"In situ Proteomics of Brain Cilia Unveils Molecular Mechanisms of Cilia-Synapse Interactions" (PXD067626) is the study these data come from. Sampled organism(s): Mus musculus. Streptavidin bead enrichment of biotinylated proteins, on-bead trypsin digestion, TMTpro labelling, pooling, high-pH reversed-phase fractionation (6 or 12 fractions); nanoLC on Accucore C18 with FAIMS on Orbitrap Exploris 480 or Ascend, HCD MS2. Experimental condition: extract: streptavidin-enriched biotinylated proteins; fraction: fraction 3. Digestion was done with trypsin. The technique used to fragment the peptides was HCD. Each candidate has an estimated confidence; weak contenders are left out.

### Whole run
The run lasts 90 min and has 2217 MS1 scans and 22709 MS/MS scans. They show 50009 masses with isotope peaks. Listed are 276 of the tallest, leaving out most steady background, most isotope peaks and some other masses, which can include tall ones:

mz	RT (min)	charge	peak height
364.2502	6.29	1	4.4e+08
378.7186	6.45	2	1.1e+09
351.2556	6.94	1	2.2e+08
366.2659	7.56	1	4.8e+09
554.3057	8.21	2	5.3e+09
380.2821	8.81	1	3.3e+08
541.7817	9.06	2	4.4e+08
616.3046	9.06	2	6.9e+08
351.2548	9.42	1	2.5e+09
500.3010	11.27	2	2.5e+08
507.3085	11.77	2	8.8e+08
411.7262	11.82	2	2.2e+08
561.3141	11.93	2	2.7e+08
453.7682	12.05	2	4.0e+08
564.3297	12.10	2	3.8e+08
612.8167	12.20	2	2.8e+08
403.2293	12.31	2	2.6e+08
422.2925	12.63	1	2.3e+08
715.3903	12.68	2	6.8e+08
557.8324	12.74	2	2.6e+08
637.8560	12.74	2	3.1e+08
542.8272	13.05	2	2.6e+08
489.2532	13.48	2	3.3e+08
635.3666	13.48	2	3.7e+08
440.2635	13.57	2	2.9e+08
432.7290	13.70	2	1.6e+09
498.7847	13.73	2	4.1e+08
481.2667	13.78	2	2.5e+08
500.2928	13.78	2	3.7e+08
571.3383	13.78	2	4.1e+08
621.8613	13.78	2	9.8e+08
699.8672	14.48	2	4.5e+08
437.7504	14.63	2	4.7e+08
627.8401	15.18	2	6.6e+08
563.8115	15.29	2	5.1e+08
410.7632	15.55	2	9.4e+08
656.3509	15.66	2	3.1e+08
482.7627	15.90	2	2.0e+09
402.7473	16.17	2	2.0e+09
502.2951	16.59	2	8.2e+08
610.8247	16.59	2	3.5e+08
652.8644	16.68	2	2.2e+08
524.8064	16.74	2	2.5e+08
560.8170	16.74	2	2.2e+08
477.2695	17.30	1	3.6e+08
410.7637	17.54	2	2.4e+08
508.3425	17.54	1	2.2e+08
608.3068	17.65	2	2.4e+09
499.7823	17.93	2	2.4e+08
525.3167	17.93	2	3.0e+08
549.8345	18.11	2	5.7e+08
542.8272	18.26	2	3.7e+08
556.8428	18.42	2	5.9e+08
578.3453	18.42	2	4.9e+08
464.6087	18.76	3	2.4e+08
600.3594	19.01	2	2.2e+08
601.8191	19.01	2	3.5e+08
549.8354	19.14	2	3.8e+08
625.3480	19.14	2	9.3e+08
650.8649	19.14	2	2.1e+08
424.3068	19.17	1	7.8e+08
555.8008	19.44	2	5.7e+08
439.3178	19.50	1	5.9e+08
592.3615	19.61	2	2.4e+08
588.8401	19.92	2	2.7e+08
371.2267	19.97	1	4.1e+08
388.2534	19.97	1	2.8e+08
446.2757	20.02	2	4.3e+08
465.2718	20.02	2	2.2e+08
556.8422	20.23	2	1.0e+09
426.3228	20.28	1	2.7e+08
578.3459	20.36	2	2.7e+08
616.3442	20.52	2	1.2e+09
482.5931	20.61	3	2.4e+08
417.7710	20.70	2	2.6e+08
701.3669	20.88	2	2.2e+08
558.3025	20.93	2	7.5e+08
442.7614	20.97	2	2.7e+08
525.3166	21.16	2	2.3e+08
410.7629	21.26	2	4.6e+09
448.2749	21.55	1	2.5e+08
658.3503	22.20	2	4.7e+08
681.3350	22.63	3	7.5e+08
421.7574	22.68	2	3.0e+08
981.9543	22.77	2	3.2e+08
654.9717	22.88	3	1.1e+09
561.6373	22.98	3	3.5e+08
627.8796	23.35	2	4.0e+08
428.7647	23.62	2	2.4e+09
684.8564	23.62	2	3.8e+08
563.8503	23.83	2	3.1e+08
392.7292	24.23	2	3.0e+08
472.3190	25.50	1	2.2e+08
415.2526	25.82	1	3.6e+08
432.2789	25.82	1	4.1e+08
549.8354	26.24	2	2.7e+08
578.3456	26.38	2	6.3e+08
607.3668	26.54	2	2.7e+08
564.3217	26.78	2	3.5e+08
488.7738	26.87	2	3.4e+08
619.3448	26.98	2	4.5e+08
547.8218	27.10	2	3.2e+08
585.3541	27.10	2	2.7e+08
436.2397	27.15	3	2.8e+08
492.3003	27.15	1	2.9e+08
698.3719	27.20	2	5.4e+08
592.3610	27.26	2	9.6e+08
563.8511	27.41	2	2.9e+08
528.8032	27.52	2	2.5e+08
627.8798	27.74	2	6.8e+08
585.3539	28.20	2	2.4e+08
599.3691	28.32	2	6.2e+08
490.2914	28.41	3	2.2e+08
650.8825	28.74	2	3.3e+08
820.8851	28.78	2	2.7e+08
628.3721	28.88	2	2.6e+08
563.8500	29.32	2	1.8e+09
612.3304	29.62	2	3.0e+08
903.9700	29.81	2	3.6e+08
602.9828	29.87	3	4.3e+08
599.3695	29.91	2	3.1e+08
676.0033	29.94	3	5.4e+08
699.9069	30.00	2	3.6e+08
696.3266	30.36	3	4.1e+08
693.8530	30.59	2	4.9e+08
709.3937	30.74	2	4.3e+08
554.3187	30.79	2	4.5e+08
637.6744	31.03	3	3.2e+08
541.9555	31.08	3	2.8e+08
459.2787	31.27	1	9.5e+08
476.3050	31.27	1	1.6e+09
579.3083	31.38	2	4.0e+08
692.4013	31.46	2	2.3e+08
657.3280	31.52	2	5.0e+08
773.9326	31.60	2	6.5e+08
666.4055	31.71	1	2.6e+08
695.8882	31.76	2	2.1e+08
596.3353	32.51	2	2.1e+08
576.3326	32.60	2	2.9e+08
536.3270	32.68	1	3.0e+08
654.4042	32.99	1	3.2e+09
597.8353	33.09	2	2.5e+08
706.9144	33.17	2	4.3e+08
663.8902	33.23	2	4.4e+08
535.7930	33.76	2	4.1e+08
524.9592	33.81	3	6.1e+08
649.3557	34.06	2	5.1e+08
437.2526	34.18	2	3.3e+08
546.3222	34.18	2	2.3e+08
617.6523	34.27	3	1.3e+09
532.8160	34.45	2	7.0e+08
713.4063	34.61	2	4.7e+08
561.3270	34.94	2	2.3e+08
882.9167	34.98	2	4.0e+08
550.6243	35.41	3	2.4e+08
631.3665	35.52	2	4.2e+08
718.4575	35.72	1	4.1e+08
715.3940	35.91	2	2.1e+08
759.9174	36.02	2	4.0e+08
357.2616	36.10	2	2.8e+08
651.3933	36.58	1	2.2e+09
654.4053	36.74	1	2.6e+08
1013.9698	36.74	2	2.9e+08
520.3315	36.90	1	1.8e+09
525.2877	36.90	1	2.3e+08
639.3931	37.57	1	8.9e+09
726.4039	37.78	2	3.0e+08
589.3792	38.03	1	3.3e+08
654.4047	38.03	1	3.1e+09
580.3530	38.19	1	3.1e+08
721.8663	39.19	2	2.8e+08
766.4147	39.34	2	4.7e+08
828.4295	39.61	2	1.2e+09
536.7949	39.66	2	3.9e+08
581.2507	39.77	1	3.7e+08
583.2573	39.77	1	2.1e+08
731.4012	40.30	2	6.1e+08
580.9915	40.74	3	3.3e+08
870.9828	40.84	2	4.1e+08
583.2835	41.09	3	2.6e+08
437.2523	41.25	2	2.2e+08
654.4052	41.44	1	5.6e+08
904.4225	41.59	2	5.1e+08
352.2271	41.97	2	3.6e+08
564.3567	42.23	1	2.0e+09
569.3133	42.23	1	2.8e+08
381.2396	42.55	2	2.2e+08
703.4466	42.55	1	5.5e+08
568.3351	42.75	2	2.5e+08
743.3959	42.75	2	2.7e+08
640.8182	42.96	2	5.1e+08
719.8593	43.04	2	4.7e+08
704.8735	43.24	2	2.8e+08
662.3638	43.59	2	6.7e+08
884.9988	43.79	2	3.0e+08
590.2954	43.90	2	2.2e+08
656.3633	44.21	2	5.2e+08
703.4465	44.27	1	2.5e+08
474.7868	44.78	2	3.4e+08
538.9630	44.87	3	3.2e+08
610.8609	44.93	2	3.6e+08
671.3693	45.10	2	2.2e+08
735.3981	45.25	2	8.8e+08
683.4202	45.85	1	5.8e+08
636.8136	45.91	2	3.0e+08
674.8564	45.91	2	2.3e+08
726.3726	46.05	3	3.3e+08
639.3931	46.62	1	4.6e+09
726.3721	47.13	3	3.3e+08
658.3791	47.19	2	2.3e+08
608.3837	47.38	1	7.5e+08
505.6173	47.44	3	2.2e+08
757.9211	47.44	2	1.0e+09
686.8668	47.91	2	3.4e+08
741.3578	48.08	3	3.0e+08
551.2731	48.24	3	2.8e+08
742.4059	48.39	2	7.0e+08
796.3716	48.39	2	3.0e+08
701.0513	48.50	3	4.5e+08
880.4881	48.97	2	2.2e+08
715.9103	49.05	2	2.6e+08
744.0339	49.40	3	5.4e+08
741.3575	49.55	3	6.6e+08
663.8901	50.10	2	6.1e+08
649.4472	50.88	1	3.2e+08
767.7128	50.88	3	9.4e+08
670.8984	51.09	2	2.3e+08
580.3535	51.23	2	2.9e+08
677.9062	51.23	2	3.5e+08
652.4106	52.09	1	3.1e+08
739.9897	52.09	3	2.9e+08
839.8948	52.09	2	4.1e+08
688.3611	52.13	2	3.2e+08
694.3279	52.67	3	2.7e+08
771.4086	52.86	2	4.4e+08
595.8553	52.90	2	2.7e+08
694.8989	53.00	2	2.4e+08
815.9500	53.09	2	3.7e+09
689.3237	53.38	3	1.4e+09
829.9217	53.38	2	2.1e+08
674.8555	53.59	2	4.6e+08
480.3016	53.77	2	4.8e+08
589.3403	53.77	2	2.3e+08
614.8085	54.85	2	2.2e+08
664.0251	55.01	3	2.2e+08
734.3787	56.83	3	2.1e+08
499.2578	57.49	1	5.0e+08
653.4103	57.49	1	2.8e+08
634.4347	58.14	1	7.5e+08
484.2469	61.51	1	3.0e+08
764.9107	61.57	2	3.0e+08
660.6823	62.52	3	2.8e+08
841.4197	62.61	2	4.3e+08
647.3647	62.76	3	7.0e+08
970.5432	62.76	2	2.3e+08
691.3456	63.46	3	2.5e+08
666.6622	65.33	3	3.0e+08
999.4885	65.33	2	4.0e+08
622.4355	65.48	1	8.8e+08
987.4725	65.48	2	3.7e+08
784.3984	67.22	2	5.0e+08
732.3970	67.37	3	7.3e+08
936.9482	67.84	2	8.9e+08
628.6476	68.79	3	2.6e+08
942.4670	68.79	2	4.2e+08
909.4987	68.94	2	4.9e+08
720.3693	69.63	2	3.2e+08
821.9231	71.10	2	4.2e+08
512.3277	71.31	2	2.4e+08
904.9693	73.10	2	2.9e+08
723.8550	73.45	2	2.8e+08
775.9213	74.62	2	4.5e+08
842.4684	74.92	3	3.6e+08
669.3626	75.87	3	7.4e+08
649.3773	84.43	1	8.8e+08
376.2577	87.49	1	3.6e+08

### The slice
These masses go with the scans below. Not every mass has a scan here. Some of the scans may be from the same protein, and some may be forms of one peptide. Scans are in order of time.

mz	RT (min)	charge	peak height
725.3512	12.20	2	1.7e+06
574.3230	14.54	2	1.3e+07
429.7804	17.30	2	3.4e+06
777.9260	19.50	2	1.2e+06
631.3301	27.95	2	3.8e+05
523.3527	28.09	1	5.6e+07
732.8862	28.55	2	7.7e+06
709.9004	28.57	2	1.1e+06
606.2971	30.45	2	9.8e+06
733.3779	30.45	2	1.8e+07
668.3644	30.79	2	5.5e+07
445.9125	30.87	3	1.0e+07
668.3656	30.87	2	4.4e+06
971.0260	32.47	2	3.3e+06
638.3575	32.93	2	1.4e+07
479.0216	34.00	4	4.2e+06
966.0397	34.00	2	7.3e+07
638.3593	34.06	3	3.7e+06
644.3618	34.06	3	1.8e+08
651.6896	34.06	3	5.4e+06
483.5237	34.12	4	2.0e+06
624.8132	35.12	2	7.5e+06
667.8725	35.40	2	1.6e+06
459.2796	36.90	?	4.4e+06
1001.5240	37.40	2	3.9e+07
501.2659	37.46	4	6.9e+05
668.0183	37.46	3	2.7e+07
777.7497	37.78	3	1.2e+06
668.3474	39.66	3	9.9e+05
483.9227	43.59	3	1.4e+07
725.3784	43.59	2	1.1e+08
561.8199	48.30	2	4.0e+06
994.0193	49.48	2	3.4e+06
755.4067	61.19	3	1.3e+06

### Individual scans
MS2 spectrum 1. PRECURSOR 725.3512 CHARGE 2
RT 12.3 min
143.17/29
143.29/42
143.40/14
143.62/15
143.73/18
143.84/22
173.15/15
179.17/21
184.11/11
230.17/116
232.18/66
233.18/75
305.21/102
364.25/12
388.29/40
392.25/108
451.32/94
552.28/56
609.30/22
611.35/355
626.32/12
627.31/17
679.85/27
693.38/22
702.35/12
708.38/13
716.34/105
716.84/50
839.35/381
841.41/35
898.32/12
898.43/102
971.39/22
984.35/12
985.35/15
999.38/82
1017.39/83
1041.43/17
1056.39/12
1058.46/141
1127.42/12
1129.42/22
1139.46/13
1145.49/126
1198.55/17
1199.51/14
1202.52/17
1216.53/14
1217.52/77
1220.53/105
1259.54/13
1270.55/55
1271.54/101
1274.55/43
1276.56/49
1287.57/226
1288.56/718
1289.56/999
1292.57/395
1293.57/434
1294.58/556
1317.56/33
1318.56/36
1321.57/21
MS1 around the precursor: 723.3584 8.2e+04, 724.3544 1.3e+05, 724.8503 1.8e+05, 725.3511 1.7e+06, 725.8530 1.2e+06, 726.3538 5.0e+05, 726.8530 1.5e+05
Interpretation: (+304.21)-SC(+57.02)GDDC(+57.02)K(+304.21) [very likely]
From: EARP and GARP complex-interacting protein 1 (Eipr1, Q8K0G5)
Ions assigned: whole tag (305.21), a1+ (364.25), b1+ (392.25), y1+ (451.32), b2+ (552.28), b3+ (609.30), y2+ (611.35), precursor-H2O++ (716.34), precursor-NH3++ (716.84), b5+ (839.35), y4+ (841.41), y5+ (898.43), a6+ (971.39), b6+ (999.38), y6-NH3+ (1041.43), y6+ (1058.46)

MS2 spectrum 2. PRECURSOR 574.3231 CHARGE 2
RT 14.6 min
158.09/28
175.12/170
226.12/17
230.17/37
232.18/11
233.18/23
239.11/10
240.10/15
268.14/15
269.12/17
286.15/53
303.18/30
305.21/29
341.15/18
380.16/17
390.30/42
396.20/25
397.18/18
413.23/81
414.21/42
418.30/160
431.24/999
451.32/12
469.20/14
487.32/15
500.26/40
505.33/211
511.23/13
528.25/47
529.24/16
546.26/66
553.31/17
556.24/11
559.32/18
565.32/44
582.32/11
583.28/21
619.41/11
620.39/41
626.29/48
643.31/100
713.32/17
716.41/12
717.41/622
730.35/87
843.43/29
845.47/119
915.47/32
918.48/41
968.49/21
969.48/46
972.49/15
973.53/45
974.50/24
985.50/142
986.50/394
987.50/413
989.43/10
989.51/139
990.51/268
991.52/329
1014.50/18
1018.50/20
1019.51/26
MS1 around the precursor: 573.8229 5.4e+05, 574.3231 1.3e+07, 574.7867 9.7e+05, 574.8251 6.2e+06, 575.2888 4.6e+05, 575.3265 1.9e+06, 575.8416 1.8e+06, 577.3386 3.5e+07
Interpretation: (+304.21)-LSPN(+0.98)QQR [near certain]
From: Neural cell adhesion molecule 1 (Ncam1, P13595)
Ions assigned: y1-NH3+ (158.09), y1+ (175.12), y2-NH3+ (286.15), y2+ (303.18), whole tag (305.21), int(PN(+0.98)Q) (341.15), a1+ (390.30), y3-H2O+ (413.23), y3-NH3+ (414.21), b1+ (418.30), y3+ (431.24), int(PN(+0.98)QQ) (469.20), b2-H2O+ (487.32), b2+ (505.33), y4-H2O+ (528.25), y4-NH3+ (529.24), y4+ (546.26), precursor-H2O++ (565.32), y5-NH3+ (626.29), y5+ (643.31), y6-NH3+ (713.32), b4+ (717.41), y6+ (730.35), b5+ (845.47), b6+ (973.53)

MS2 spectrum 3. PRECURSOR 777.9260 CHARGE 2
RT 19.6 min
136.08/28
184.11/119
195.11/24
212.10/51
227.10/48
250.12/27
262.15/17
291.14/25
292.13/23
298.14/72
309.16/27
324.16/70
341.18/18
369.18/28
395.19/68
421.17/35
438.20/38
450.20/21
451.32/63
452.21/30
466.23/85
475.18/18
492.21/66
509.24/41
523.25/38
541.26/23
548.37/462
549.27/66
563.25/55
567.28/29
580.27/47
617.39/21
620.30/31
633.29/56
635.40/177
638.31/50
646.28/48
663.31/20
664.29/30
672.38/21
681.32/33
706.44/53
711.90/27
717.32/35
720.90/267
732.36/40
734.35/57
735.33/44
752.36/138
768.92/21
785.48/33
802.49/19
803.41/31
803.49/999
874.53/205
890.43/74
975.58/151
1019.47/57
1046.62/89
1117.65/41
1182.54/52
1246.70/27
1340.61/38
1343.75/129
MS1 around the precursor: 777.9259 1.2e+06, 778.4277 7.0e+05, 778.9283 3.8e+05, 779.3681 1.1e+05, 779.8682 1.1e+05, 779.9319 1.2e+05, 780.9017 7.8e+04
Interpretation: NPPEAATAPASPK(+304.21) [near certain]
From: Neural cell adhesion molecule 1 (Ncam1, P13595)
Ions assigned: a2+ (184.11), int(PP) (195.11), b2+ (212.10), int(PE) (227.10), b3-H2O+ (291.14), b3-NH3+ (292.13), int(PEA) (298.14), b3+ (309.16), int(PPE) (324.16), int(ATAP) (341.18), int(PEAA) (369.18), int(PPEA) (395.19), b4-NH3+ (421.17), b4+ (438.20), y1+ (451.32), int(PPEAA) (466.23), b5-NH3+ (492.21), b5+ (509.24), int(PEAATA) (541.26), y2+ (548.37), b6-NH3+ (563.25), int(PPEAAT) (567.28), b6+ (580.27), y3-H2O+ (617.39), y3+ (635.40), b7-H2O+ (663.31), b7-NH3+ (664.29), y11++ (672.38), b7+ (681.32), y4+ (706.44), y12-H2O++ (711.90), y12++ (720.90), b8-H2O+ (734.35), b8-NH3+ (735.33), b8+ (752.36), precursor-H2O++ (768.92), y5-H2O+ (785.48), y5+ (803.49), y6+ (874.53), y7+ (975.58), y8+ (1046.62), y9+ (1117.65), y10+ (1246.70), y11+ (1343.75)

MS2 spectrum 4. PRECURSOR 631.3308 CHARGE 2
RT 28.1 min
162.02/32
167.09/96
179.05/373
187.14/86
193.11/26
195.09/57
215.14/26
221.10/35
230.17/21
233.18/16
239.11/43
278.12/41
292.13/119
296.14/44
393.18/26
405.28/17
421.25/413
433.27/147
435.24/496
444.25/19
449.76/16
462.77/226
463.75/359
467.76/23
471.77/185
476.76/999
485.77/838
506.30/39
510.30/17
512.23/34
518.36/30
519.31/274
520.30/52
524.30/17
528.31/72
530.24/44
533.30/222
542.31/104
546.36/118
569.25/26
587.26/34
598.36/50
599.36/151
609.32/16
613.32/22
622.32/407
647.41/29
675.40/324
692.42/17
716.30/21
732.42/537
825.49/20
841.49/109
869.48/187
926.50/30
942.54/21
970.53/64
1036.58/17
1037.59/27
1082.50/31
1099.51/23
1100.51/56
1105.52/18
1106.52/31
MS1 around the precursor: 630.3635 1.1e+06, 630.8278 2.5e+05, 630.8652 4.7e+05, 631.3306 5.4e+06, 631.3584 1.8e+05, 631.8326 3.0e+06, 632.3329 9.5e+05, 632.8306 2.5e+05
Interpretation: (+304.21)-QIEGHTIC(+57.02) [near certain]
From: NADH dehydrogenase [ubiquinone] flavoprotein 1, mitochondrial (Ndufv1, Q91YT0)
Ions assigned: int(GH-CO) (167.09), y1+ (179.05), int(TI-CO) (187.14), int(GH) (195.09), int(TI) (215.14), int(HT-H2O) (221.10), int(HT) (239.11), int(GHT-H2O) (278.12), y2+ (292.13), int(GHT) (296.14), y3+ (393.18), a1+ (405.28), b1+ (433.27), b5++ (435.24), b6-H2O++ (476.76), b6++ (485.77), y4-H2O+ (512.23), a2+ (518.36), y4+ (530.24), b7-H2O++ (533.30), b7++ (542.31), b2+ (546.36), y5-H2O+ (569.25), y5+ (587.26), precursor-H2O++ (622.32), a3+ (647.41), b3+ (675.40), y6+ (716.30), b4+ (732.42), a5+ (841.49), b5+ (869.48), a6+ (942.54), b6+ (970.53)

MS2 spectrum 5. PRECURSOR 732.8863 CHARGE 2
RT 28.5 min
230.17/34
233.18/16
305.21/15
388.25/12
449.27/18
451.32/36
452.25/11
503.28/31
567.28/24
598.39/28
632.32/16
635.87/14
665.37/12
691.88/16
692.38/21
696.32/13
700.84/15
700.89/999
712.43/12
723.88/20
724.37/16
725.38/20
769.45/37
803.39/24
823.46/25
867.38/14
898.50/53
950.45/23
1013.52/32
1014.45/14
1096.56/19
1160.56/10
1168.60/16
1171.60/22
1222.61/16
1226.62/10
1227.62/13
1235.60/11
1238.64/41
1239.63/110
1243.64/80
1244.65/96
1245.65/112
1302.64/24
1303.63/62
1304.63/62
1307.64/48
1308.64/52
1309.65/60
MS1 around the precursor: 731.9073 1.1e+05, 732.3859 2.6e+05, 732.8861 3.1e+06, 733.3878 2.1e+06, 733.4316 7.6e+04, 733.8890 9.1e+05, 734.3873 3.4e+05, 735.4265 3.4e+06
Interpretation: (+304.21)-M(+15.99)DEGNFK(+304.21) [very likely]
From: Neural cell adhesion molecule 1 (Ncam1, P13595)
Ions assigned: whole tag (305.21), y1+ (451.32), b1+ (452.25), b2-CH4SO+ (503.28), b2+ (567.28), y2+ (598.39), b3-CH4SO+ (632.32), b3+ (696.32), precursor-CH4SO++ (700.89), y3+ (712.43), precursor-H2O++ (723.88), precursor-NH3++ (724.37), y4+ (769.45), b5-CH4SO+ (803.39), b5+ (867.38), y5+ (898.50), b6-CH4SO+ (950.45), y6+ (1013.52), b6+ (1014.45)

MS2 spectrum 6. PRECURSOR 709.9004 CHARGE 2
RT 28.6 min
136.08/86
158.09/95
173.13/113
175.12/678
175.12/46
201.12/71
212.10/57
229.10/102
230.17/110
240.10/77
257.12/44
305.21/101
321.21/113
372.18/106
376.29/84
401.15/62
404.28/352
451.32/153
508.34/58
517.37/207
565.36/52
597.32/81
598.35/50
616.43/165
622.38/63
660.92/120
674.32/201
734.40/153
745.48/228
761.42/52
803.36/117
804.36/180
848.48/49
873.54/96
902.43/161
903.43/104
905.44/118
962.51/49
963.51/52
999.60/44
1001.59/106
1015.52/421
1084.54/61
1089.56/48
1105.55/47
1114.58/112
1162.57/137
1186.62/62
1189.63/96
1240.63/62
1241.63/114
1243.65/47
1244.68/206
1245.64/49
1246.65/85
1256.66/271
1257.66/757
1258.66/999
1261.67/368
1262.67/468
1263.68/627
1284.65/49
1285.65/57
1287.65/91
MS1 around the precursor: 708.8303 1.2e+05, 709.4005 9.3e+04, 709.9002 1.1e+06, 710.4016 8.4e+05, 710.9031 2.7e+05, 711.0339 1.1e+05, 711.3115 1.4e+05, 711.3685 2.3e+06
Interpretation: (+304.21)-VLVEQQQDR [near certain]
From: Protein DDI1 homolog 2 (Ddi2, A2ADY9)
Ions assigned: y1-NH3+ (158.09), y1+ (175.12), whole tag (305.21), a1+ (376.29), b1+ (404.28), b2+ (517.37), b3+ (616.43), y5+ (674.32), b4+ (745.48), y6+ (803.36), b5+ (873.54), y7+ (902.43), b6+ (1001.59), y8+ (1015.52), b8+ (1244.68)

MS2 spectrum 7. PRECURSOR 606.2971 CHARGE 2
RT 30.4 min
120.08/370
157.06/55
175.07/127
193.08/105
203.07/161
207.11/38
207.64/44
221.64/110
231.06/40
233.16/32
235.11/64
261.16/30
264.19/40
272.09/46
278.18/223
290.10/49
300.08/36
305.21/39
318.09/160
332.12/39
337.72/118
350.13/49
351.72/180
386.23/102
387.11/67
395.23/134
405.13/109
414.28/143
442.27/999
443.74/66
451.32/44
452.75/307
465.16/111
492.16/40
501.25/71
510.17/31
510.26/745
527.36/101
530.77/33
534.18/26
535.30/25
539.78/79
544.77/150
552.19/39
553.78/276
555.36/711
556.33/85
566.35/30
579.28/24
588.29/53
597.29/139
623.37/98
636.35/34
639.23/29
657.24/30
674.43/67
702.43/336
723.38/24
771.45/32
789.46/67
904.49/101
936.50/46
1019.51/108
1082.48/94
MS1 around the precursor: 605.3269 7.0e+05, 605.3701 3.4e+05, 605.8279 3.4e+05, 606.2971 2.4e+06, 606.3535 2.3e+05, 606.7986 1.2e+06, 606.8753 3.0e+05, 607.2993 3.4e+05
Interpretation: (+304.21)-HIFSDDSS [near certain]
From: Neural cell adhesion molecule 1 (Ncam1, P13595)
Ions assigned: imm. F (120.08), y2-H2O+ (175.07), y2+ (193.08), int(SD) (203.07), int(FS-CO) (207.11), int(DD) (231.06), int(IF-CO) (233.16), int(FS) (235.11), int(IF) (261.16), y3-H2O+ (290.10), int(SDD-H2O) (300.08), whole tag (305.21), int(SDD) (318.09), int(FSD-H2O) (332.12), int(FSD) (350.13), b4-H2O++ (386.23), b4++ (395.23), y4-H2O+ (405.13), a1+ (414.28), b1+ (442.27), b5-H2O++ (443.74), b5++ (452.75), int(FSDD) (465.16), y5-H2O+ (492.16), b6-H2O++ (501.25), y5+ (510.17), b6++ (510.26), a2+ (527.36), b7-H2O++ (544.77), b7++ (553.78), b2+ (555.36), precursor-H2O++ (597.29), y6-H2O+ (639.23), y6+ (657.24), a3+ (674.43), b3+ (702.43), b4-H2O+ (771.45), b4+ (789.46), b5+ (904.49), b6+ (1019.51)

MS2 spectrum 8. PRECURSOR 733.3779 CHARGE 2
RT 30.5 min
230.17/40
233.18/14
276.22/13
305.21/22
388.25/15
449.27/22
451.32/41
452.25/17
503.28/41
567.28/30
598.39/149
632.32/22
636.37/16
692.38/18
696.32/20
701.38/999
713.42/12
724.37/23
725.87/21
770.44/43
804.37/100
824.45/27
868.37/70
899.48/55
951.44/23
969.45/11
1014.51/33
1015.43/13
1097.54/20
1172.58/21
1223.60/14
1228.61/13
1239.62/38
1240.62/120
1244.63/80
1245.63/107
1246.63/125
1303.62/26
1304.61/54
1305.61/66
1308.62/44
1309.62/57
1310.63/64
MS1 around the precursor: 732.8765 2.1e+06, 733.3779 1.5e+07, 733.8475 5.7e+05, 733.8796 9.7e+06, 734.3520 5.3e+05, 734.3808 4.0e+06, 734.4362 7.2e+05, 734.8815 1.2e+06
Compared with scan 5, the neutral mass is about 0.98 Da heavier. The peaks in common include that scan's b1+, b2+, b3+, y1+ and y2+. Moved by the same mass: scan 5's b5+ to 868.37, b6+ to 1015.43, y3+ to 713.42, y4+ to 770.44, y5+ to 899.48.
Interpretation: (+304.21)-M(+15.99)DEGN(+0.98)FK(+304.21) [near certain]
From: Neural cell adhesion molecule 1 (Ncam1, P13595)
Ions assigned: whole tag (305.21), y1+ (451.32), b1+ (452.25), b2-CH4SO+ (503.28), b2+ (567.28), y2+ (598.39), b3-CH4SO+ (632.32), b3+ (696.32), precursor-CH4SO++ (701.38), y3+ (713.42), precursor-H2O++ (724.37), y4+ (770.44), b5-CH4SO+ (804.37), b5+ (868.37), y5+ (899.48), b6-CH4SO+ (951.44), y6+ (1014.51), b6+ (1015.43)

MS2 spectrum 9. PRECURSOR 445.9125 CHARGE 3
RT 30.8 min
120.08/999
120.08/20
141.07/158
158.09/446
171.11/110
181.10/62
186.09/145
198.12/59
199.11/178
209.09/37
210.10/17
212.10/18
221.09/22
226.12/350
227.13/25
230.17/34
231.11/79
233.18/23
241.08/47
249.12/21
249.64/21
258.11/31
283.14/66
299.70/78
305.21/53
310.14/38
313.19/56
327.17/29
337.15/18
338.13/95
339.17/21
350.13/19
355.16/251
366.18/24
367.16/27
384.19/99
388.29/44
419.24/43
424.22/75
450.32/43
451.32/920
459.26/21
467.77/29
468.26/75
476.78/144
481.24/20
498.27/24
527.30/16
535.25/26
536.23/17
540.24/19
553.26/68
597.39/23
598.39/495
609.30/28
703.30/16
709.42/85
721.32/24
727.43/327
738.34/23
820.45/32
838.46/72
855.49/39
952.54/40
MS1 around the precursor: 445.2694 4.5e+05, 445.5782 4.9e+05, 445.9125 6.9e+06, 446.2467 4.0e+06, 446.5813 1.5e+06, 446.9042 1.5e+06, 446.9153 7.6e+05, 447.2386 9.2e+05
Interpretation: NAPTPQEFK(+304.21) [near certain]
From: Neural cell adhesion molecule 1 (Ncam1, P13595)
Ions assigned: imm. F (120.08), a2+ (158.09), int(PT-CO) (171.11), int(PT-H2O) (181.10), b2+ (186.09), int(PQ-CO) (198.12), int(PT) (199.11), int(PQ) (226.12), int(QE) (258.11), b3+ (283.14), y2++ (299.70), whole tag (305.21), int(TPQ) (327.17), int(PQE-H2O) (337.15), int(PQE) (355.16), b4-H2O+ (366.18), b4-NH3+ (367.16), b4+ (384.19), y4-H2O++ (419.24), int(PTPQ) (424.22), y1+ (451.32), y5-H2O++ (467.77), y5-NH3++ (468.26), y5++ (476.78), b5+ (481.24), y6++ (527.30), int(PTPQE) (553.26), y2+ (598.39), b6+ (609.30), y3-H2O+ (709.42), b7-NH3+ (721.32), y3+ (727.43), b7+ (738.34), y4-NH3+ (838.46), y4+ (855.49), y5+ (952.54)

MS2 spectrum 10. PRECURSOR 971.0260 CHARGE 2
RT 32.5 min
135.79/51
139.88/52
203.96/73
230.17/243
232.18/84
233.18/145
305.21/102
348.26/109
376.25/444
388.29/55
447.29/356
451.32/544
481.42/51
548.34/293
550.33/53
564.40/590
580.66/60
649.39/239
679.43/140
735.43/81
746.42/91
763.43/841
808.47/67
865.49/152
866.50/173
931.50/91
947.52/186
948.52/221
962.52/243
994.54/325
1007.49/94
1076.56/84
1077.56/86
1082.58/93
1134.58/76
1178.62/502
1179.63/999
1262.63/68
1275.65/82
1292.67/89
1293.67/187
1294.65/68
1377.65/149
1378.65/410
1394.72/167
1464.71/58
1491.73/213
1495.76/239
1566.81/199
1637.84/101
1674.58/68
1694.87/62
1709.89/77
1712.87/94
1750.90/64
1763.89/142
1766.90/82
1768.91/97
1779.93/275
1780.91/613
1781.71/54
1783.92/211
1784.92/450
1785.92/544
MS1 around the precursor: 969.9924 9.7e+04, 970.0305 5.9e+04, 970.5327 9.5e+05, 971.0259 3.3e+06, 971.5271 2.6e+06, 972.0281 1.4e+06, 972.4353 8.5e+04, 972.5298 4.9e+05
Interpretation: (+304.21)-AATTNPSQ(+0.98)GEDLK(+304.21) [near certain]
From: Neural cell adhesion molecule 1 (Ncam1, P13595)
Ions assigned: whole tag (305.21), a1+ (348.26), b1+ (376.25), b2+ (447.29), y1+ (451.32), b3+ (548.34), y2+ (564.40), b4+ (649.39), y3+ (679.43), a5+ (735.43), b5+ (763.43), y4+ (808.47), y5+ (865.49), b7+ (947.52), b7+ 13C (948.52), precursor-NH3++ (962.52), y6+ (994.54), b8+ (1076.56), b8+ 13C (1077.56), y8+ (1178.62), b10+ (1262.63), y9-NH3+ (1275.65), y9+ (1292.67), b11+ (1377.65)

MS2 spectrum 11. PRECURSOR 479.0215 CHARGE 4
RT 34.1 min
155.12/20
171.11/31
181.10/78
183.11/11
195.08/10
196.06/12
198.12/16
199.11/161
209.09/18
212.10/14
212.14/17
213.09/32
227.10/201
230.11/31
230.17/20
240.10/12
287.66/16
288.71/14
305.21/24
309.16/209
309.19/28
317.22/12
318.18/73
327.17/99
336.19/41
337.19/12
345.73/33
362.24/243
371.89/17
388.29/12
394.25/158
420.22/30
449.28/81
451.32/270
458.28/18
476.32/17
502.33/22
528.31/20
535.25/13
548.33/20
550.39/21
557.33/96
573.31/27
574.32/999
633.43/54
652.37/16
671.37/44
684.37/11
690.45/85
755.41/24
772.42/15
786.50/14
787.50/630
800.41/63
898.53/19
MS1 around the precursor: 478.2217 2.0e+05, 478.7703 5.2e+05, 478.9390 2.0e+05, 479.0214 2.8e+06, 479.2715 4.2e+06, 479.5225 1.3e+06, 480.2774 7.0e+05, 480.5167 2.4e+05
Interpretation: (+304.21)-GPDPEPTQPGT(-18.01)VK(+304.21) [very likely]
From: Neural cell adhesion molecule 1 (Ncam1, P13595)
Ions assigned: int(T(-18.01)V-CO) (155.12), int(PT-CO) (171.11), int(PT-H2O) (181.10), int(T(-18.01)V) (183.11), int(PT) (199.11), int(PE-H2O) (209.09), int(TQ-H2O) (212.10), int(PD) (213.09), int(PE) (227.10), int(TQ) (230.11), whole tag (305.21), int(PTQ-H2O) (309.16), y3++ (317.22), int(PTQ) (327.17), int(PGT(-18.01)V) (337.19), y4++ (345.73), b1+ (362.24), y5++ (394.25), y6-H2O++ (449.28), y1+ (451.32), y6++ (458.28), y8-H2O++ (548.33), y2+ (550.39), y8++ (557.33), b3+ (574.32), y3+ (633.43), b4+ (671.37), y4+ (690.45), a5+ (772.42), y5+ (787.50), b5+ (800.41), y6-NH3+ (898.53)

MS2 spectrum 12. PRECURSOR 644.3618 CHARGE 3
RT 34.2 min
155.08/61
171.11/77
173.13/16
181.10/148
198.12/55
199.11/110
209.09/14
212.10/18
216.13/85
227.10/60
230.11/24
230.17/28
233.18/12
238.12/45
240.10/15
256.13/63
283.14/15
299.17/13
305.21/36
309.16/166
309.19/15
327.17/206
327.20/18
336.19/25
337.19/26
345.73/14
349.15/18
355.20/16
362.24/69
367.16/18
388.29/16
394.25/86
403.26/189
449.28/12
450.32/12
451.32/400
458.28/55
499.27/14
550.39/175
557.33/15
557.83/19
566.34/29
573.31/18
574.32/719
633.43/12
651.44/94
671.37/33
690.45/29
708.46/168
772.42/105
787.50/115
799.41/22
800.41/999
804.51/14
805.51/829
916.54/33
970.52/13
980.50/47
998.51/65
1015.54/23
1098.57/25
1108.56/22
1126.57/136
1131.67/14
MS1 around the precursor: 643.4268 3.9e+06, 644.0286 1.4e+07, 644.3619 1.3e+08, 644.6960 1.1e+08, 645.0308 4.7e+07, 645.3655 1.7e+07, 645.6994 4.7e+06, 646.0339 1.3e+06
Compared with scan 11, this peptide measures about 18.01 Da heavier. Recurring here: that scan's b1+, b3+, b4+, b5+, y1+ and y2+. Shifted by that mass, divided by the ion's charge: scan 11's y3+ to 651.44, y4+ to 708.46, y5+ to 805.51, y5++ to 403.26, y8++ to 566.34.
Interpretation: (+304.21)-GPDPEPTQPGTVK(+304.21) [near certain]
From: Neural cell adhesion molecule 1 (Ncam1, P13595)
Ions assigned: int(PG) (155.08), int(PT-CO) (171.11), int(PT-H2O) (181.10), int(PT) (199.11), int(PE-H2O) (209.09), int(TQ-H2O) (212.10), int(PE) (227.10), int(TQ) (230.11), int(PGT-H2O) (238.12), int(PGT) (256.13), int(QPG) (283.14), whole tag (305.21), int(PTQ-H2O) (309.16), int(PTQ) (327.17), y4-H2O++ (345.73), int(PGTV) (355.20), b1+ (362.24), y5-H2O++ (394.25), y5++ (403.26), y1+ (451.32), y6-H2O++ (458.28), y2+ (550.39), y8-H2O++ (557.33), y8-NH3++ (557.83), y8++ (566.34), b3+ (574.32), y3-H2O+ (633.43), y3+ (651.44), b4+ (671.37), y4-H2O+ (690.45), y4+ (708.46), a5+ (772.42), y5-H2O+ (787.50), b5+ (800.41), y5+ (805.51), y6-NH3+ (916.54), a7+ (970.52), b7-H2O+ (980.50), b7+ (998.51), a8+ (1098.57), b8-H2O+ (1108.56), b8+ (1126.57), y8+ (1131.67)

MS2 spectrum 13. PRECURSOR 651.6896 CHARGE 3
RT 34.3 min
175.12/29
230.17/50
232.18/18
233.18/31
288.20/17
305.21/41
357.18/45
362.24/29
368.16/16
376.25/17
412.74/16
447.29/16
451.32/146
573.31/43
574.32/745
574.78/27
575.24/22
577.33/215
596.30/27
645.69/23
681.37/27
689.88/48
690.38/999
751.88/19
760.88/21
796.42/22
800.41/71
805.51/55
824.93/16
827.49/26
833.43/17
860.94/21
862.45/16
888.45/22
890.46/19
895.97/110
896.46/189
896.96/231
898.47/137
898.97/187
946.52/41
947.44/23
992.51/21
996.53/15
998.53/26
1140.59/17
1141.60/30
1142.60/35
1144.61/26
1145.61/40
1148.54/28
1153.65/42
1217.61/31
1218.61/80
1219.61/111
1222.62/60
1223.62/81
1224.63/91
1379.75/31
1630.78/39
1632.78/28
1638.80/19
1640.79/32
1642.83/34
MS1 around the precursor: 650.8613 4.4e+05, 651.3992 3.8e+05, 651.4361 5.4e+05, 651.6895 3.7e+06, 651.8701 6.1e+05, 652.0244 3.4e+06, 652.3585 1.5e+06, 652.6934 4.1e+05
Interpretation: no peptide assigned

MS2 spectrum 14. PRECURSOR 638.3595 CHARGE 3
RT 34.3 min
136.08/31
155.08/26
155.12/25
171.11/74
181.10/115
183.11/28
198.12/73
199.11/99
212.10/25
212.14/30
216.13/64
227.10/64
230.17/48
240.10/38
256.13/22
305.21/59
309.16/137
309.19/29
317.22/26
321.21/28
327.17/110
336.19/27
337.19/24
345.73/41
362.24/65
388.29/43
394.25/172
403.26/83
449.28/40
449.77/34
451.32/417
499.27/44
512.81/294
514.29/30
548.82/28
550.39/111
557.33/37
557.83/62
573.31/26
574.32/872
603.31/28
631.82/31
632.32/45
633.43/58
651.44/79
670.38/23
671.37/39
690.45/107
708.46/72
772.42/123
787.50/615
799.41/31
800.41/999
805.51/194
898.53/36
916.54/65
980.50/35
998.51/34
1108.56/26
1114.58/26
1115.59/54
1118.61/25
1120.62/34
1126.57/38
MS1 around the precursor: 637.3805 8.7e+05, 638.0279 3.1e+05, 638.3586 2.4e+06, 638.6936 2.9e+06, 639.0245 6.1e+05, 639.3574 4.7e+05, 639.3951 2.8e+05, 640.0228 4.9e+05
The same neutral mass and time as scan 11, whose y2+, y3+, y3++, y4+, y4++, y5+, y5++ and y8++ are here too. So it is probably the same peptide, although on its own this scan gives no match.
Interpretation: none found

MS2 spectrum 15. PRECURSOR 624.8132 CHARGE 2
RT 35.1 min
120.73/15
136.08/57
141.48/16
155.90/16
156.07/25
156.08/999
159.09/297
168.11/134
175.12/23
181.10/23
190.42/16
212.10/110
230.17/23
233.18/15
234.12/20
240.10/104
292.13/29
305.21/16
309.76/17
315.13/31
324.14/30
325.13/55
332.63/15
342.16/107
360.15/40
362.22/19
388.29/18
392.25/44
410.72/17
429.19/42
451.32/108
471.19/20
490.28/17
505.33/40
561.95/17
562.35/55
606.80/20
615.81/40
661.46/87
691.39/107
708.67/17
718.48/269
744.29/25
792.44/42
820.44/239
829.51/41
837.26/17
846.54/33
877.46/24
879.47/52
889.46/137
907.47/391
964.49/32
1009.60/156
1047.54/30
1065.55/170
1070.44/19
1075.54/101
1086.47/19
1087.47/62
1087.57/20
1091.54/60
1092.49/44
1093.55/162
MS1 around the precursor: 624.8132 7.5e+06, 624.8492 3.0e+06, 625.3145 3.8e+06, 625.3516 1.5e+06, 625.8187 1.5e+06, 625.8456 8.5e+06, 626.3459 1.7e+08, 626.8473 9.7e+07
Interpretation: (+304.21)-SLGEESWH [near certain]
From: Neural cell adhesion molecule 1 (Ncam1, P13595)
Ions assigned: y1+ (156.08), imm. W (159.09), whole tag (305.21), y2-H2O+ (324.14), y2+ (342.16), b1+ (392.25), y3+ (429.19), b2+ (505.33), b3+ (562.35), precursor-H2O++ (615.81), b4+ (691.39), y6+ (744.29), a5+ (792.44), b5+ (820.44), a6+ (879.47), b6-H2O+ (889.46), b6+ (907.47), a7+ (1065.55), b7-H2O+ (1075.54), b7+ (1093.55)

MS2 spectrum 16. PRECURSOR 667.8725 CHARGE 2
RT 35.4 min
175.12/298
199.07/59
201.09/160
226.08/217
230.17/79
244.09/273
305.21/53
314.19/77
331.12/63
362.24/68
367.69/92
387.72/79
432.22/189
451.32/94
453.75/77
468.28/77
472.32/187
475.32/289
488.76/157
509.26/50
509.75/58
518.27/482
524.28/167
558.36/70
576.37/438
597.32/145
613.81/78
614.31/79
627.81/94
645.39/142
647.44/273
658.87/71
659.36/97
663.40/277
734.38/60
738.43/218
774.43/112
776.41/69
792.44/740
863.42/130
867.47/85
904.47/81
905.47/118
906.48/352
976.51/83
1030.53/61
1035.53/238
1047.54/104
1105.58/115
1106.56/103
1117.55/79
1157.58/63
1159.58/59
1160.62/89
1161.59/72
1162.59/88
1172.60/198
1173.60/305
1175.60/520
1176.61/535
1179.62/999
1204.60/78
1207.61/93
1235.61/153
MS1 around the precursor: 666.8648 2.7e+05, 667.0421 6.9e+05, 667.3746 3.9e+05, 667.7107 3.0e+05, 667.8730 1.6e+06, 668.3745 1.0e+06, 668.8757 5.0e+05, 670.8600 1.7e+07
Interpretation: (+304.21)-YEHELALR [near certain]
From: Keratin, type I cytoskeletal 16 (KRT16, P08779, Homo sapiens) (or a close relative), a common contaminant
Ions assigned: y1+ (175.12), whole tag (305.21), b4++ (432.22), b1+ (468.28), y4+ (472.32), b5++ (488.76), b6++ (524.28), b2+ (597.32), precursor-H2O++ (658.87), precursor-NH3++ (659.36), b3+ (734.38), y6+ (738.43), b4+ (863.42), y7+ (867.47), b5+ (976.51), b6+ (1047.54), b7+ (1160.62)

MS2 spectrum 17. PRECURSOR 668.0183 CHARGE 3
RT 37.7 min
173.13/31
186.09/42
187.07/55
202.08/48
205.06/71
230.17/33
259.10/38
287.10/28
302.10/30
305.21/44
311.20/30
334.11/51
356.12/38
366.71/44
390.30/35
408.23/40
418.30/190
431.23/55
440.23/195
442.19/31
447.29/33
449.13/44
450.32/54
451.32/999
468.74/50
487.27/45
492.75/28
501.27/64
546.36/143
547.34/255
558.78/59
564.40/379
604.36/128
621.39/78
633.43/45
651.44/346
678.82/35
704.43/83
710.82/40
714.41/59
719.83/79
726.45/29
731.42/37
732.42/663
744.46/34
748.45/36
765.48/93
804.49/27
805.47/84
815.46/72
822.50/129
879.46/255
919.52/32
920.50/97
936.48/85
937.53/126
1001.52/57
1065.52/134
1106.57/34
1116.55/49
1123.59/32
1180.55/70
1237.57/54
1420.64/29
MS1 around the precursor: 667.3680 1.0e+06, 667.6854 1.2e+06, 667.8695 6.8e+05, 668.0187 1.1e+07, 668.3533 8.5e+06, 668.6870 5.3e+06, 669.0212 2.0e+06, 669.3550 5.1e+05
Interpretation: (+304.21)-LEGQM(+15.99)GEDGNSIK(+304.21) [near certain]
From: Neural cell adhesion molecule 1 (Ncam1, P13595)
Ions assigned: int(GQ) (186.09), int(EG) (187.07), int(NS) (202.08), int(M(+15.99)G) (205.06), int(GNS) (259.10), int(DGN) (287.10), int(GED) (302.10), whole tag (305.21), int(M(+15.99)GE) (334.11), a1+ (390.30), b1+ (418.30), int(M(+15.99)GED) (449.13), y1+ (451.32), b2+ (547.34), y2+ (564.40), b3+ (604.36), y3-H2O+ (633.43), y3+ (651.44), a4+ (704.43), b4-H2O+ (714.41), b4+ (732.42), y4-NH3+ (748.45), y4+ (765.48), y5-H2O+ (804.49), y5-NH3+ (805.47), b5-CH4SO+ (815.46), y5+ (822.50), b5+ (879.46), y6-H2O+ (919.52), y6-NH3+ (920.50), b6+ (936.48), y6+ (937.53), precursor++ (1001.52), b7+ (1065.52), y8-NH3+ (1106.57), b8-CH4SO+ (1116.55), y8+ (1123.59), b8+ (1180.55), b9+ (1237.57), b11-H2O+ (1420.64)

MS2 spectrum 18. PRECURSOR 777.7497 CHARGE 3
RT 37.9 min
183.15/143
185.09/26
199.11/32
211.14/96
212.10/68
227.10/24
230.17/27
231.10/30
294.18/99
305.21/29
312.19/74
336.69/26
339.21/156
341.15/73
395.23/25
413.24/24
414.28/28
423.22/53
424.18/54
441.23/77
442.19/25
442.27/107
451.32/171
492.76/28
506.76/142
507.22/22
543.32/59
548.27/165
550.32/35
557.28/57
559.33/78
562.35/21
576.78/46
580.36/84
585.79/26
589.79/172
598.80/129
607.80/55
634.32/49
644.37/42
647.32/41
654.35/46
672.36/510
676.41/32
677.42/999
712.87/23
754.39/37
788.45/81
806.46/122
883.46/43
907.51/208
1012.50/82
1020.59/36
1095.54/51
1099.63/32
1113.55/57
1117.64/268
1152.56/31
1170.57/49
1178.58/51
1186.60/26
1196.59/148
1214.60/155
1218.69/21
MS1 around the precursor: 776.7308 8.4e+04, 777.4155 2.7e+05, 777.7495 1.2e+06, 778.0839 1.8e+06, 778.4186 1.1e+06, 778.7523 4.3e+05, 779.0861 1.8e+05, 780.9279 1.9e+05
Interpretation: (+304.21)-HTEPNETTPLTEPEK(+304.21) [near certain]
From: a variant or close relative of Neural cell adhesion molecule 1 (Ncam1, P13595)
Ions assigned: int(PL-CO) (183.15), int(TP) (199.11), int(PL) (211.14), int(PN) (212.10), int(EP) (227.10), int(TE) (231.10), int(TPL-H2O) (294.18), whole tag (305.21), int(TPL) (312.19), b3++ (336.69), y3++ (339.21), int(EPN) (341.15), int(TTPL) (413.24), a1+ (414.28), int(PLTE) (441.23), int(TEPN) (442.19), b1+ (442.27), y1+ (451.32), b6++ (506.76), b2+ (543.32), b7-H2O++ (548.27), y7-H2O++ (550.32), b7++ (557.28), y7++ (559.33), y2-H2O+ (562.35), y2+ (580.36), b8-H2O++ (598.80), b8++ (607.80), a3+ (644.37), b9-H2O++ (647.32), b3-H2O+ (654.35), b3+ (672.36), y3+ (677.42), b10++ (712.87), b11-H2O++ (754.39), y4-H2O+ (788.45), y4+ (806.46), b5+ (883.46), y5+ (907.51), b6+ (1012.50), y6+ (1020.59), b7-H2O+ (1095.54), y7-H2O+ (1099.63), b7+ (1113.55), y7+ (1117.64), a8+ (1186.60), b8-H2O+ (1196.59), b8+ (1214.60), y8+ (1218.69)

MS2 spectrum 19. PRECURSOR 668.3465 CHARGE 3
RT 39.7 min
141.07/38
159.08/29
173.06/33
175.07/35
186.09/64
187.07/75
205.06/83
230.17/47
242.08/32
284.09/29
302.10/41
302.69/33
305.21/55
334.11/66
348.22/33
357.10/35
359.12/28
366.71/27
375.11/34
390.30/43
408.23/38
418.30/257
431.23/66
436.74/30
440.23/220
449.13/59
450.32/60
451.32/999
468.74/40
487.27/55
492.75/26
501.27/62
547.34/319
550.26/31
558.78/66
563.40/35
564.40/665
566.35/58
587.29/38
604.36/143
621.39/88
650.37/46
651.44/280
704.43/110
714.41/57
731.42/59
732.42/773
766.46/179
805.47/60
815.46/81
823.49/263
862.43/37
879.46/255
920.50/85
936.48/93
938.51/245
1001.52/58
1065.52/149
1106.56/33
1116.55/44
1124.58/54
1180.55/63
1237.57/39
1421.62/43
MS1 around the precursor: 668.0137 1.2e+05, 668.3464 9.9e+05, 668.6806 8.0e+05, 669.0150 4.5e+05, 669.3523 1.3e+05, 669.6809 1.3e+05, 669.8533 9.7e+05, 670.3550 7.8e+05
Against scan 17, this peptide measures about 0.98 Da heavier. Shared peaks include scan 17's b5+, b6+, b7+, b8+, b9+, y1+, y2+ and y3+. Moved by the same mass: scan 17's y4+ to 766.46, y5+ to 823.49, y6+ to 938.51, y8+ to 1124.58.
Interpretation: (+304.21)-LEGQM(+15.99)GEDGN(+0.98)SIK(+304.21) [near certain]
From: Neural cell adhesion molecule 1 (Ncam1, P13595)
Ions assigned: int(EG-CO) (159.08), int(DG) (173.06), int(GQ) (186.09), int(EG) (187.07), int(M(+15.99)G) (205.06), int(GED-H2O) (284.09), int(GED) (302.10), whole tag (305.21), int(M(+15.99)GE) (334.11), int(GEDG) (359.12), int(DGN(+0.98)S) (375.11), a1+ (390.30), b1+ (418.30), int(M(+15.99)GED) (449.13), y1+ (451.32), b2+ (547.34), y2+ (564.40), b3+ (604.36), y3+ (651.44), a4+ (704.43), b4-H2O+ (714.41), b4+ (732.42), y4+ (766.46), y5-H2O+ (805.47), b5-CH4SO+ (815.46), y5+ (823.49), b5-NH3+ (862.43), b5+ (879.46), y6-H2O+ (920.50), b6+ (936.48), y6+ (938.51), b7-CH4SO+ (1001.52), b7+ (1065.52), y8-H2O+ (1106.56), b8-CH4SO+ (1116.55), y8+ (1124.58), b8+ (1180.55), b9+ (1237.57), b11-H2O+ (1421.62)

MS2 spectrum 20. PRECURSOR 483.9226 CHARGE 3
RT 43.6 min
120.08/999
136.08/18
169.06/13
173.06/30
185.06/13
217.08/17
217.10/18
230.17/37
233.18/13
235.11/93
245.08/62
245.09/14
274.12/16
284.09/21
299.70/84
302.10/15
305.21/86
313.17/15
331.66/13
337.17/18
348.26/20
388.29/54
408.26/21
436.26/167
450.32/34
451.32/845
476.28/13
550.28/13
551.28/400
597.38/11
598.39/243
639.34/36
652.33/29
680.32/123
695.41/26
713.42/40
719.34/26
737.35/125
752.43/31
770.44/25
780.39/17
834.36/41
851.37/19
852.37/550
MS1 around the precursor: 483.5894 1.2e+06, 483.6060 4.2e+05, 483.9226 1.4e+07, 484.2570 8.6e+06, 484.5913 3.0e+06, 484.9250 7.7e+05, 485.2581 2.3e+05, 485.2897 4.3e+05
Against scan 8, this peptide measures about 16.00 Da lighter. Shared peaks include scan 8's y1+, y2+, y3+ and y4+. Shifted by that mass: that scan's b1+ to 436.26, b2+ to 551.28, b3+ to 680.32, b5+ to 852.37.
Interpretation: (+304.21)-MDEGN(+0.98)FK(+304.21) [near certain]
From: Neural cell adhesion molecule 1 (Ncam1, P13595)
Ions assigned: imm. F (120.08), int(GN(+0.98)) (173.06), int(DE-CO) (217.08), int(DE) (245.08), int(DEG-H2O) (284.09), y2++ (299.70), int(DEG) (302.10), whole tag (305.21), a1+ (408.26), b1+ (436.26), y1+ (451.32), b2+ (551.28), y2+ (598.39), a3+ (652.33), b3+ (680.32), y3-H2O+ (695.41), y3+ (713.42), b4-H2O+ (719.34), b4+ (737.35), y4-H2O+ (752.43), y4+ (770.44), b5-H2O+ (834.36), b5+ (852.37)

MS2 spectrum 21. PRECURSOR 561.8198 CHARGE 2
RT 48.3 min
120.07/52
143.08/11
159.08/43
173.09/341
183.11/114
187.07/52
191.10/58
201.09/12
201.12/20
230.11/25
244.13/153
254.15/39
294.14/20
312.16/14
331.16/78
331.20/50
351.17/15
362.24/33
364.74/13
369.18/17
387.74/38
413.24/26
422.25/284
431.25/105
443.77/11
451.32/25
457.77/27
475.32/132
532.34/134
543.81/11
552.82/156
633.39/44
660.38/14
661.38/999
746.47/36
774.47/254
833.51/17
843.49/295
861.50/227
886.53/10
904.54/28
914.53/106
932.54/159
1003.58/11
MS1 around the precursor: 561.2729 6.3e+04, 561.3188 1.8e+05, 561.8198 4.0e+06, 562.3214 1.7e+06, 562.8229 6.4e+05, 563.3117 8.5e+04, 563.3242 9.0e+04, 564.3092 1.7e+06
Interpretation: (+304.21)-GLGEISAAT [near certain]
From: Neural cell adhesion molecule 1 (Ncam1, P13595)
Ions assigned: y1+ (120.07), int(AA) (143.08), int(SA) (159.08), y2-H2O+ (173.09), int(IS-H2O) (183.11), int(GE) (187.07), y2+ (191.10), int(IS) (201.12), int(SAA) (230.11), y3-H2O+ (244.13), y4-H2O+ (331.16), b1+ (362.24), int(LGEI) (413.24), b2+ (475.32), b3+ (532.34), precursor-H2O++ (552.82), a4+ (633.39), b4+ (661.38), a5+ (746.47), b5+ (774.47), a6+ (833.51), b6-H2O+ (843.49), b6+ (861.50), a7+ (904.54), b7-H2O+ (914.53), b7+ (932.54), b8+ (1003.58)

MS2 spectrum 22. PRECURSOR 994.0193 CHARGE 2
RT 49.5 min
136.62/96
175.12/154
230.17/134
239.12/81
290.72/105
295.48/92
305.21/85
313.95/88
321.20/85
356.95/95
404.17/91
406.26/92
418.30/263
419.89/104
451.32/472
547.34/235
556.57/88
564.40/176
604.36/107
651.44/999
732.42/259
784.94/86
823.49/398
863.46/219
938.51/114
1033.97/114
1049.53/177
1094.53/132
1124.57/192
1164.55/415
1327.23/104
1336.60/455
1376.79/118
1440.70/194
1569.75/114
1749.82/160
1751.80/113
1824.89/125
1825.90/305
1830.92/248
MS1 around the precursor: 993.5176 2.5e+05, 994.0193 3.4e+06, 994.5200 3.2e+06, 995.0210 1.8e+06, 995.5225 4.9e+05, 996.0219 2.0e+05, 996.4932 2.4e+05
Against scan 19, this peptide measures about 15.99 Da lighter. Recurring here: scan 19's b3+, b4+, y1+, y2+, y3+, y5+, y6+ and y8+. Moved by the same mass: scan 19's b5+ to 863.46, b7+ to 1049.53, b8+ to 1164.55.
Interpretation: (+304.21)-LEGQMGEDGN(+0.98)SIK(+304.21) [near certain]
From: Neural cell adhesion molecule 1 (Ncam1, P13595)
Ions assigned: whole tag (305.21), b1+ (418.30), y1+ (451.32), b2+ (547.34), y2+ (564.40), b3+ (604.36), y3+ (651.44), b4+ (732.42), y5+ (823.49), b5+ (863.46), y6+ (938.51), b7+ (1049.53), y8+ (1124.57), b8+ (1164.55), b10+ (1336.60), y11+ (1440.70), y12+ (1569.75)

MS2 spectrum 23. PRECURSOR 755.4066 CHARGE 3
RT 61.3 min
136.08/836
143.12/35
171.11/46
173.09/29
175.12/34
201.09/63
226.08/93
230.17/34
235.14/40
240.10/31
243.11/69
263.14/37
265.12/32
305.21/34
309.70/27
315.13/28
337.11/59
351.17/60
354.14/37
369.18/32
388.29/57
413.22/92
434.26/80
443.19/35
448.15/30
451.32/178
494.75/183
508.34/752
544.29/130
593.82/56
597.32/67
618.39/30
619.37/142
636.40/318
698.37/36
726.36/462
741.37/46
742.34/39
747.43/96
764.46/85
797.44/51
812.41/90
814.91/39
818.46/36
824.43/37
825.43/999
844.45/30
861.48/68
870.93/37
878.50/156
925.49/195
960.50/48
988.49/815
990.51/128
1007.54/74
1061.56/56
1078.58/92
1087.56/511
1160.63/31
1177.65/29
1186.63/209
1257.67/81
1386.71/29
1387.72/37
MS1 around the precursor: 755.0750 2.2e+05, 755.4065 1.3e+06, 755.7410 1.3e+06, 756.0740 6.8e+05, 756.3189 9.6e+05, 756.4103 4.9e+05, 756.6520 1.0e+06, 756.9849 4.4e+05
Interpretation: (+304.21)-EYEVYVVAENQQGK(+304.21) [near certain]
From: Neural cell adhesion molecule 1 (Ncam1, P13595)
Ions assigned: imm. Y (136.08), int(VA-CO) (143.12), int(VA) (171.11), int(AE-CO) (173.09), int(AE) (201.09), int(VY-CO) (235.14), int(NQ) (243.11), int(VY) (263.14), whole tag (305.21), int(AEN) (315.13), b1+ (434.26), int(AENQ) (443.19), y1+ (451.32), y2+ (508.34), b2+ (597.32), y3-H2O+ (618.39), y3-NH3+ (619.37), y3+ (636.40), a3+ (698.37), b3+ (726.36), y4-NH3+ (747.43), y4+ (764.46), a4+ (797.44), b4+ (825.43), y5-NH3+ (861.48), y5+ (878.50), a5+ (960.50), b5+ (988.49), y6-NH3+ (990.51), y6+ (1007.54), y7-NH3+ (1061.56), y7+ (1078.58), b6+ (1087.56), y8-NH3+ (1160.63), y8+ (1177.65), b7+ (1186.63), b8+ (1257.67), b9+ (1386.71), b9+ 13C (1387.72)

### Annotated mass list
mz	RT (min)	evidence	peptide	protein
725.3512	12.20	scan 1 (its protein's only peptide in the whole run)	(+304.21)-SC(+57.02)GDDC(+57.02)K(+304.21)	Eipr1 (rests on one peptide)
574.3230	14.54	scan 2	(+304.21)-LSPN(+0.98)QQR	Ncam1
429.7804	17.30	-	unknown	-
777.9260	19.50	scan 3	NPPEAATAPASPK(+304.21)	Ncam1
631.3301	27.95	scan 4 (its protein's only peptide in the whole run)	(+304.21)-QIEGHTIC(+57.02)	Ndufv1 (rests on one peptide)
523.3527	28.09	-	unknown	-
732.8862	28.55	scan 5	(+304.21)-M(+15.99)DEGNFK(+304.21)	Ncam1
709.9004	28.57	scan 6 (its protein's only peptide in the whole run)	(+304.21)-VLVEQQQDR	Ddi2 (rests on one peptide)
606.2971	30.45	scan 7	(+304.21)-HIFSDDSS	Ncam1
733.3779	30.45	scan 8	(+304.21)-M(+15.99)DEGN(+0.98)FK(+304.21)	Ncam1
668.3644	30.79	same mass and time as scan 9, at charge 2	NAPTPQEFK(+304.21)	Ncam1
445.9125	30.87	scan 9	NAPTPQEFK(+304.21)	Ncam1
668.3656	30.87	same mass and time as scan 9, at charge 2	NAPTPQEFK(+304.21)	Ncam1
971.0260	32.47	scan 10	(+304.21)-AATTNPSQ(+0.98)GEDLK(+304.21)	Ncam1
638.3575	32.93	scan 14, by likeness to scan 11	(+304.21)-GPDPEPTQPGT(-18.01)VK(+304.21)	Ncam1
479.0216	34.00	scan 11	(+304.21)-GPDPEPTQPGT(-18.01)VK(+304.21)	Ncam1
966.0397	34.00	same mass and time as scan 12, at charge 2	(+304.21)-GPDPEPTQPGTVK(+304.21)	Ncam1
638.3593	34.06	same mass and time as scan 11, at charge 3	(+304.21)-GPDPEPTQPGT(-18.01)VK(+304.21)	Ncam1
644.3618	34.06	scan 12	(+304.21)-GPDPEPTQPGTVK(+304.21)	Ncam1
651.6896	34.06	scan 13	unknown	-
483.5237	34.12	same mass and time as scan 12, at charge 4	(+304.21)-GPDPEPTQPGTVK(+304.21)	Ncam1
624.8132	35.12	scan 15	(+304.21)-SLGEESWH	Ncam1
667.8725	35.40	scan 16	(+304.21)-YEHELALR	KRT16 of Homo sapiens (or a close relative), a contaminant
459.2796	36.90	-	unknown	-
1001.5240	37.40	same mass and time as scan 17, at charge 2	(+304.21)-LEGQM(+15.99)GEDGNSIK(+304.21)	Ncam1
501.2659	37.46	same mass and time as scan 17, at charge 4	(+304.21)-LEGQM(+15.99)GEDGNSIK(+304.21)	Ncam1
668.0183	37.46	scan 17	(+304.21)-LEGQM(+15.99)GEDGNSIK(+304.21)	Ncam1
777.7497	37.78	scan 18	(+304.21)-HTEPNETTPLTEPEK(+304.21)	a variant or close relative of Ncam1
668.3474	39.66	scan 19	(+304.21)-LEGQM(+15.99)GEDGN(+0.98)SIK(+304.21)	Ncam1
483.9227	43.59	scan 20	(+304.21)-MDEGN(+0.98)FK(+304.21)	Ncam1
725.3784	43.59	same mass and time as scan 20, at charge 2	(+304.21)-MDEGN(+0.98)FK(+304.21)	Ncam1
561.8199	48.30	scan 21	(+304.21)-GLGEISAAT	Ncam1
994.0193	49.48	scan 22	(+304.21)-LEGQMGEDGN(+0.98)SIK(+304.21)	Ncam1
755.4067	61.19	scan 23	(+304.21)-EYEVYVVAENQQGK(+304.21)	Ncam1

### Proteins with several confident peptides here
- Scans 2, 3, 5, 7, 8, 9, 10, 11, 12, 15, 17, 18, 19, 20, 21, 22 and 23: 12 peptides of Neural cell adhesion molecule 1 (Ncam1, P13595) or of its close relatives.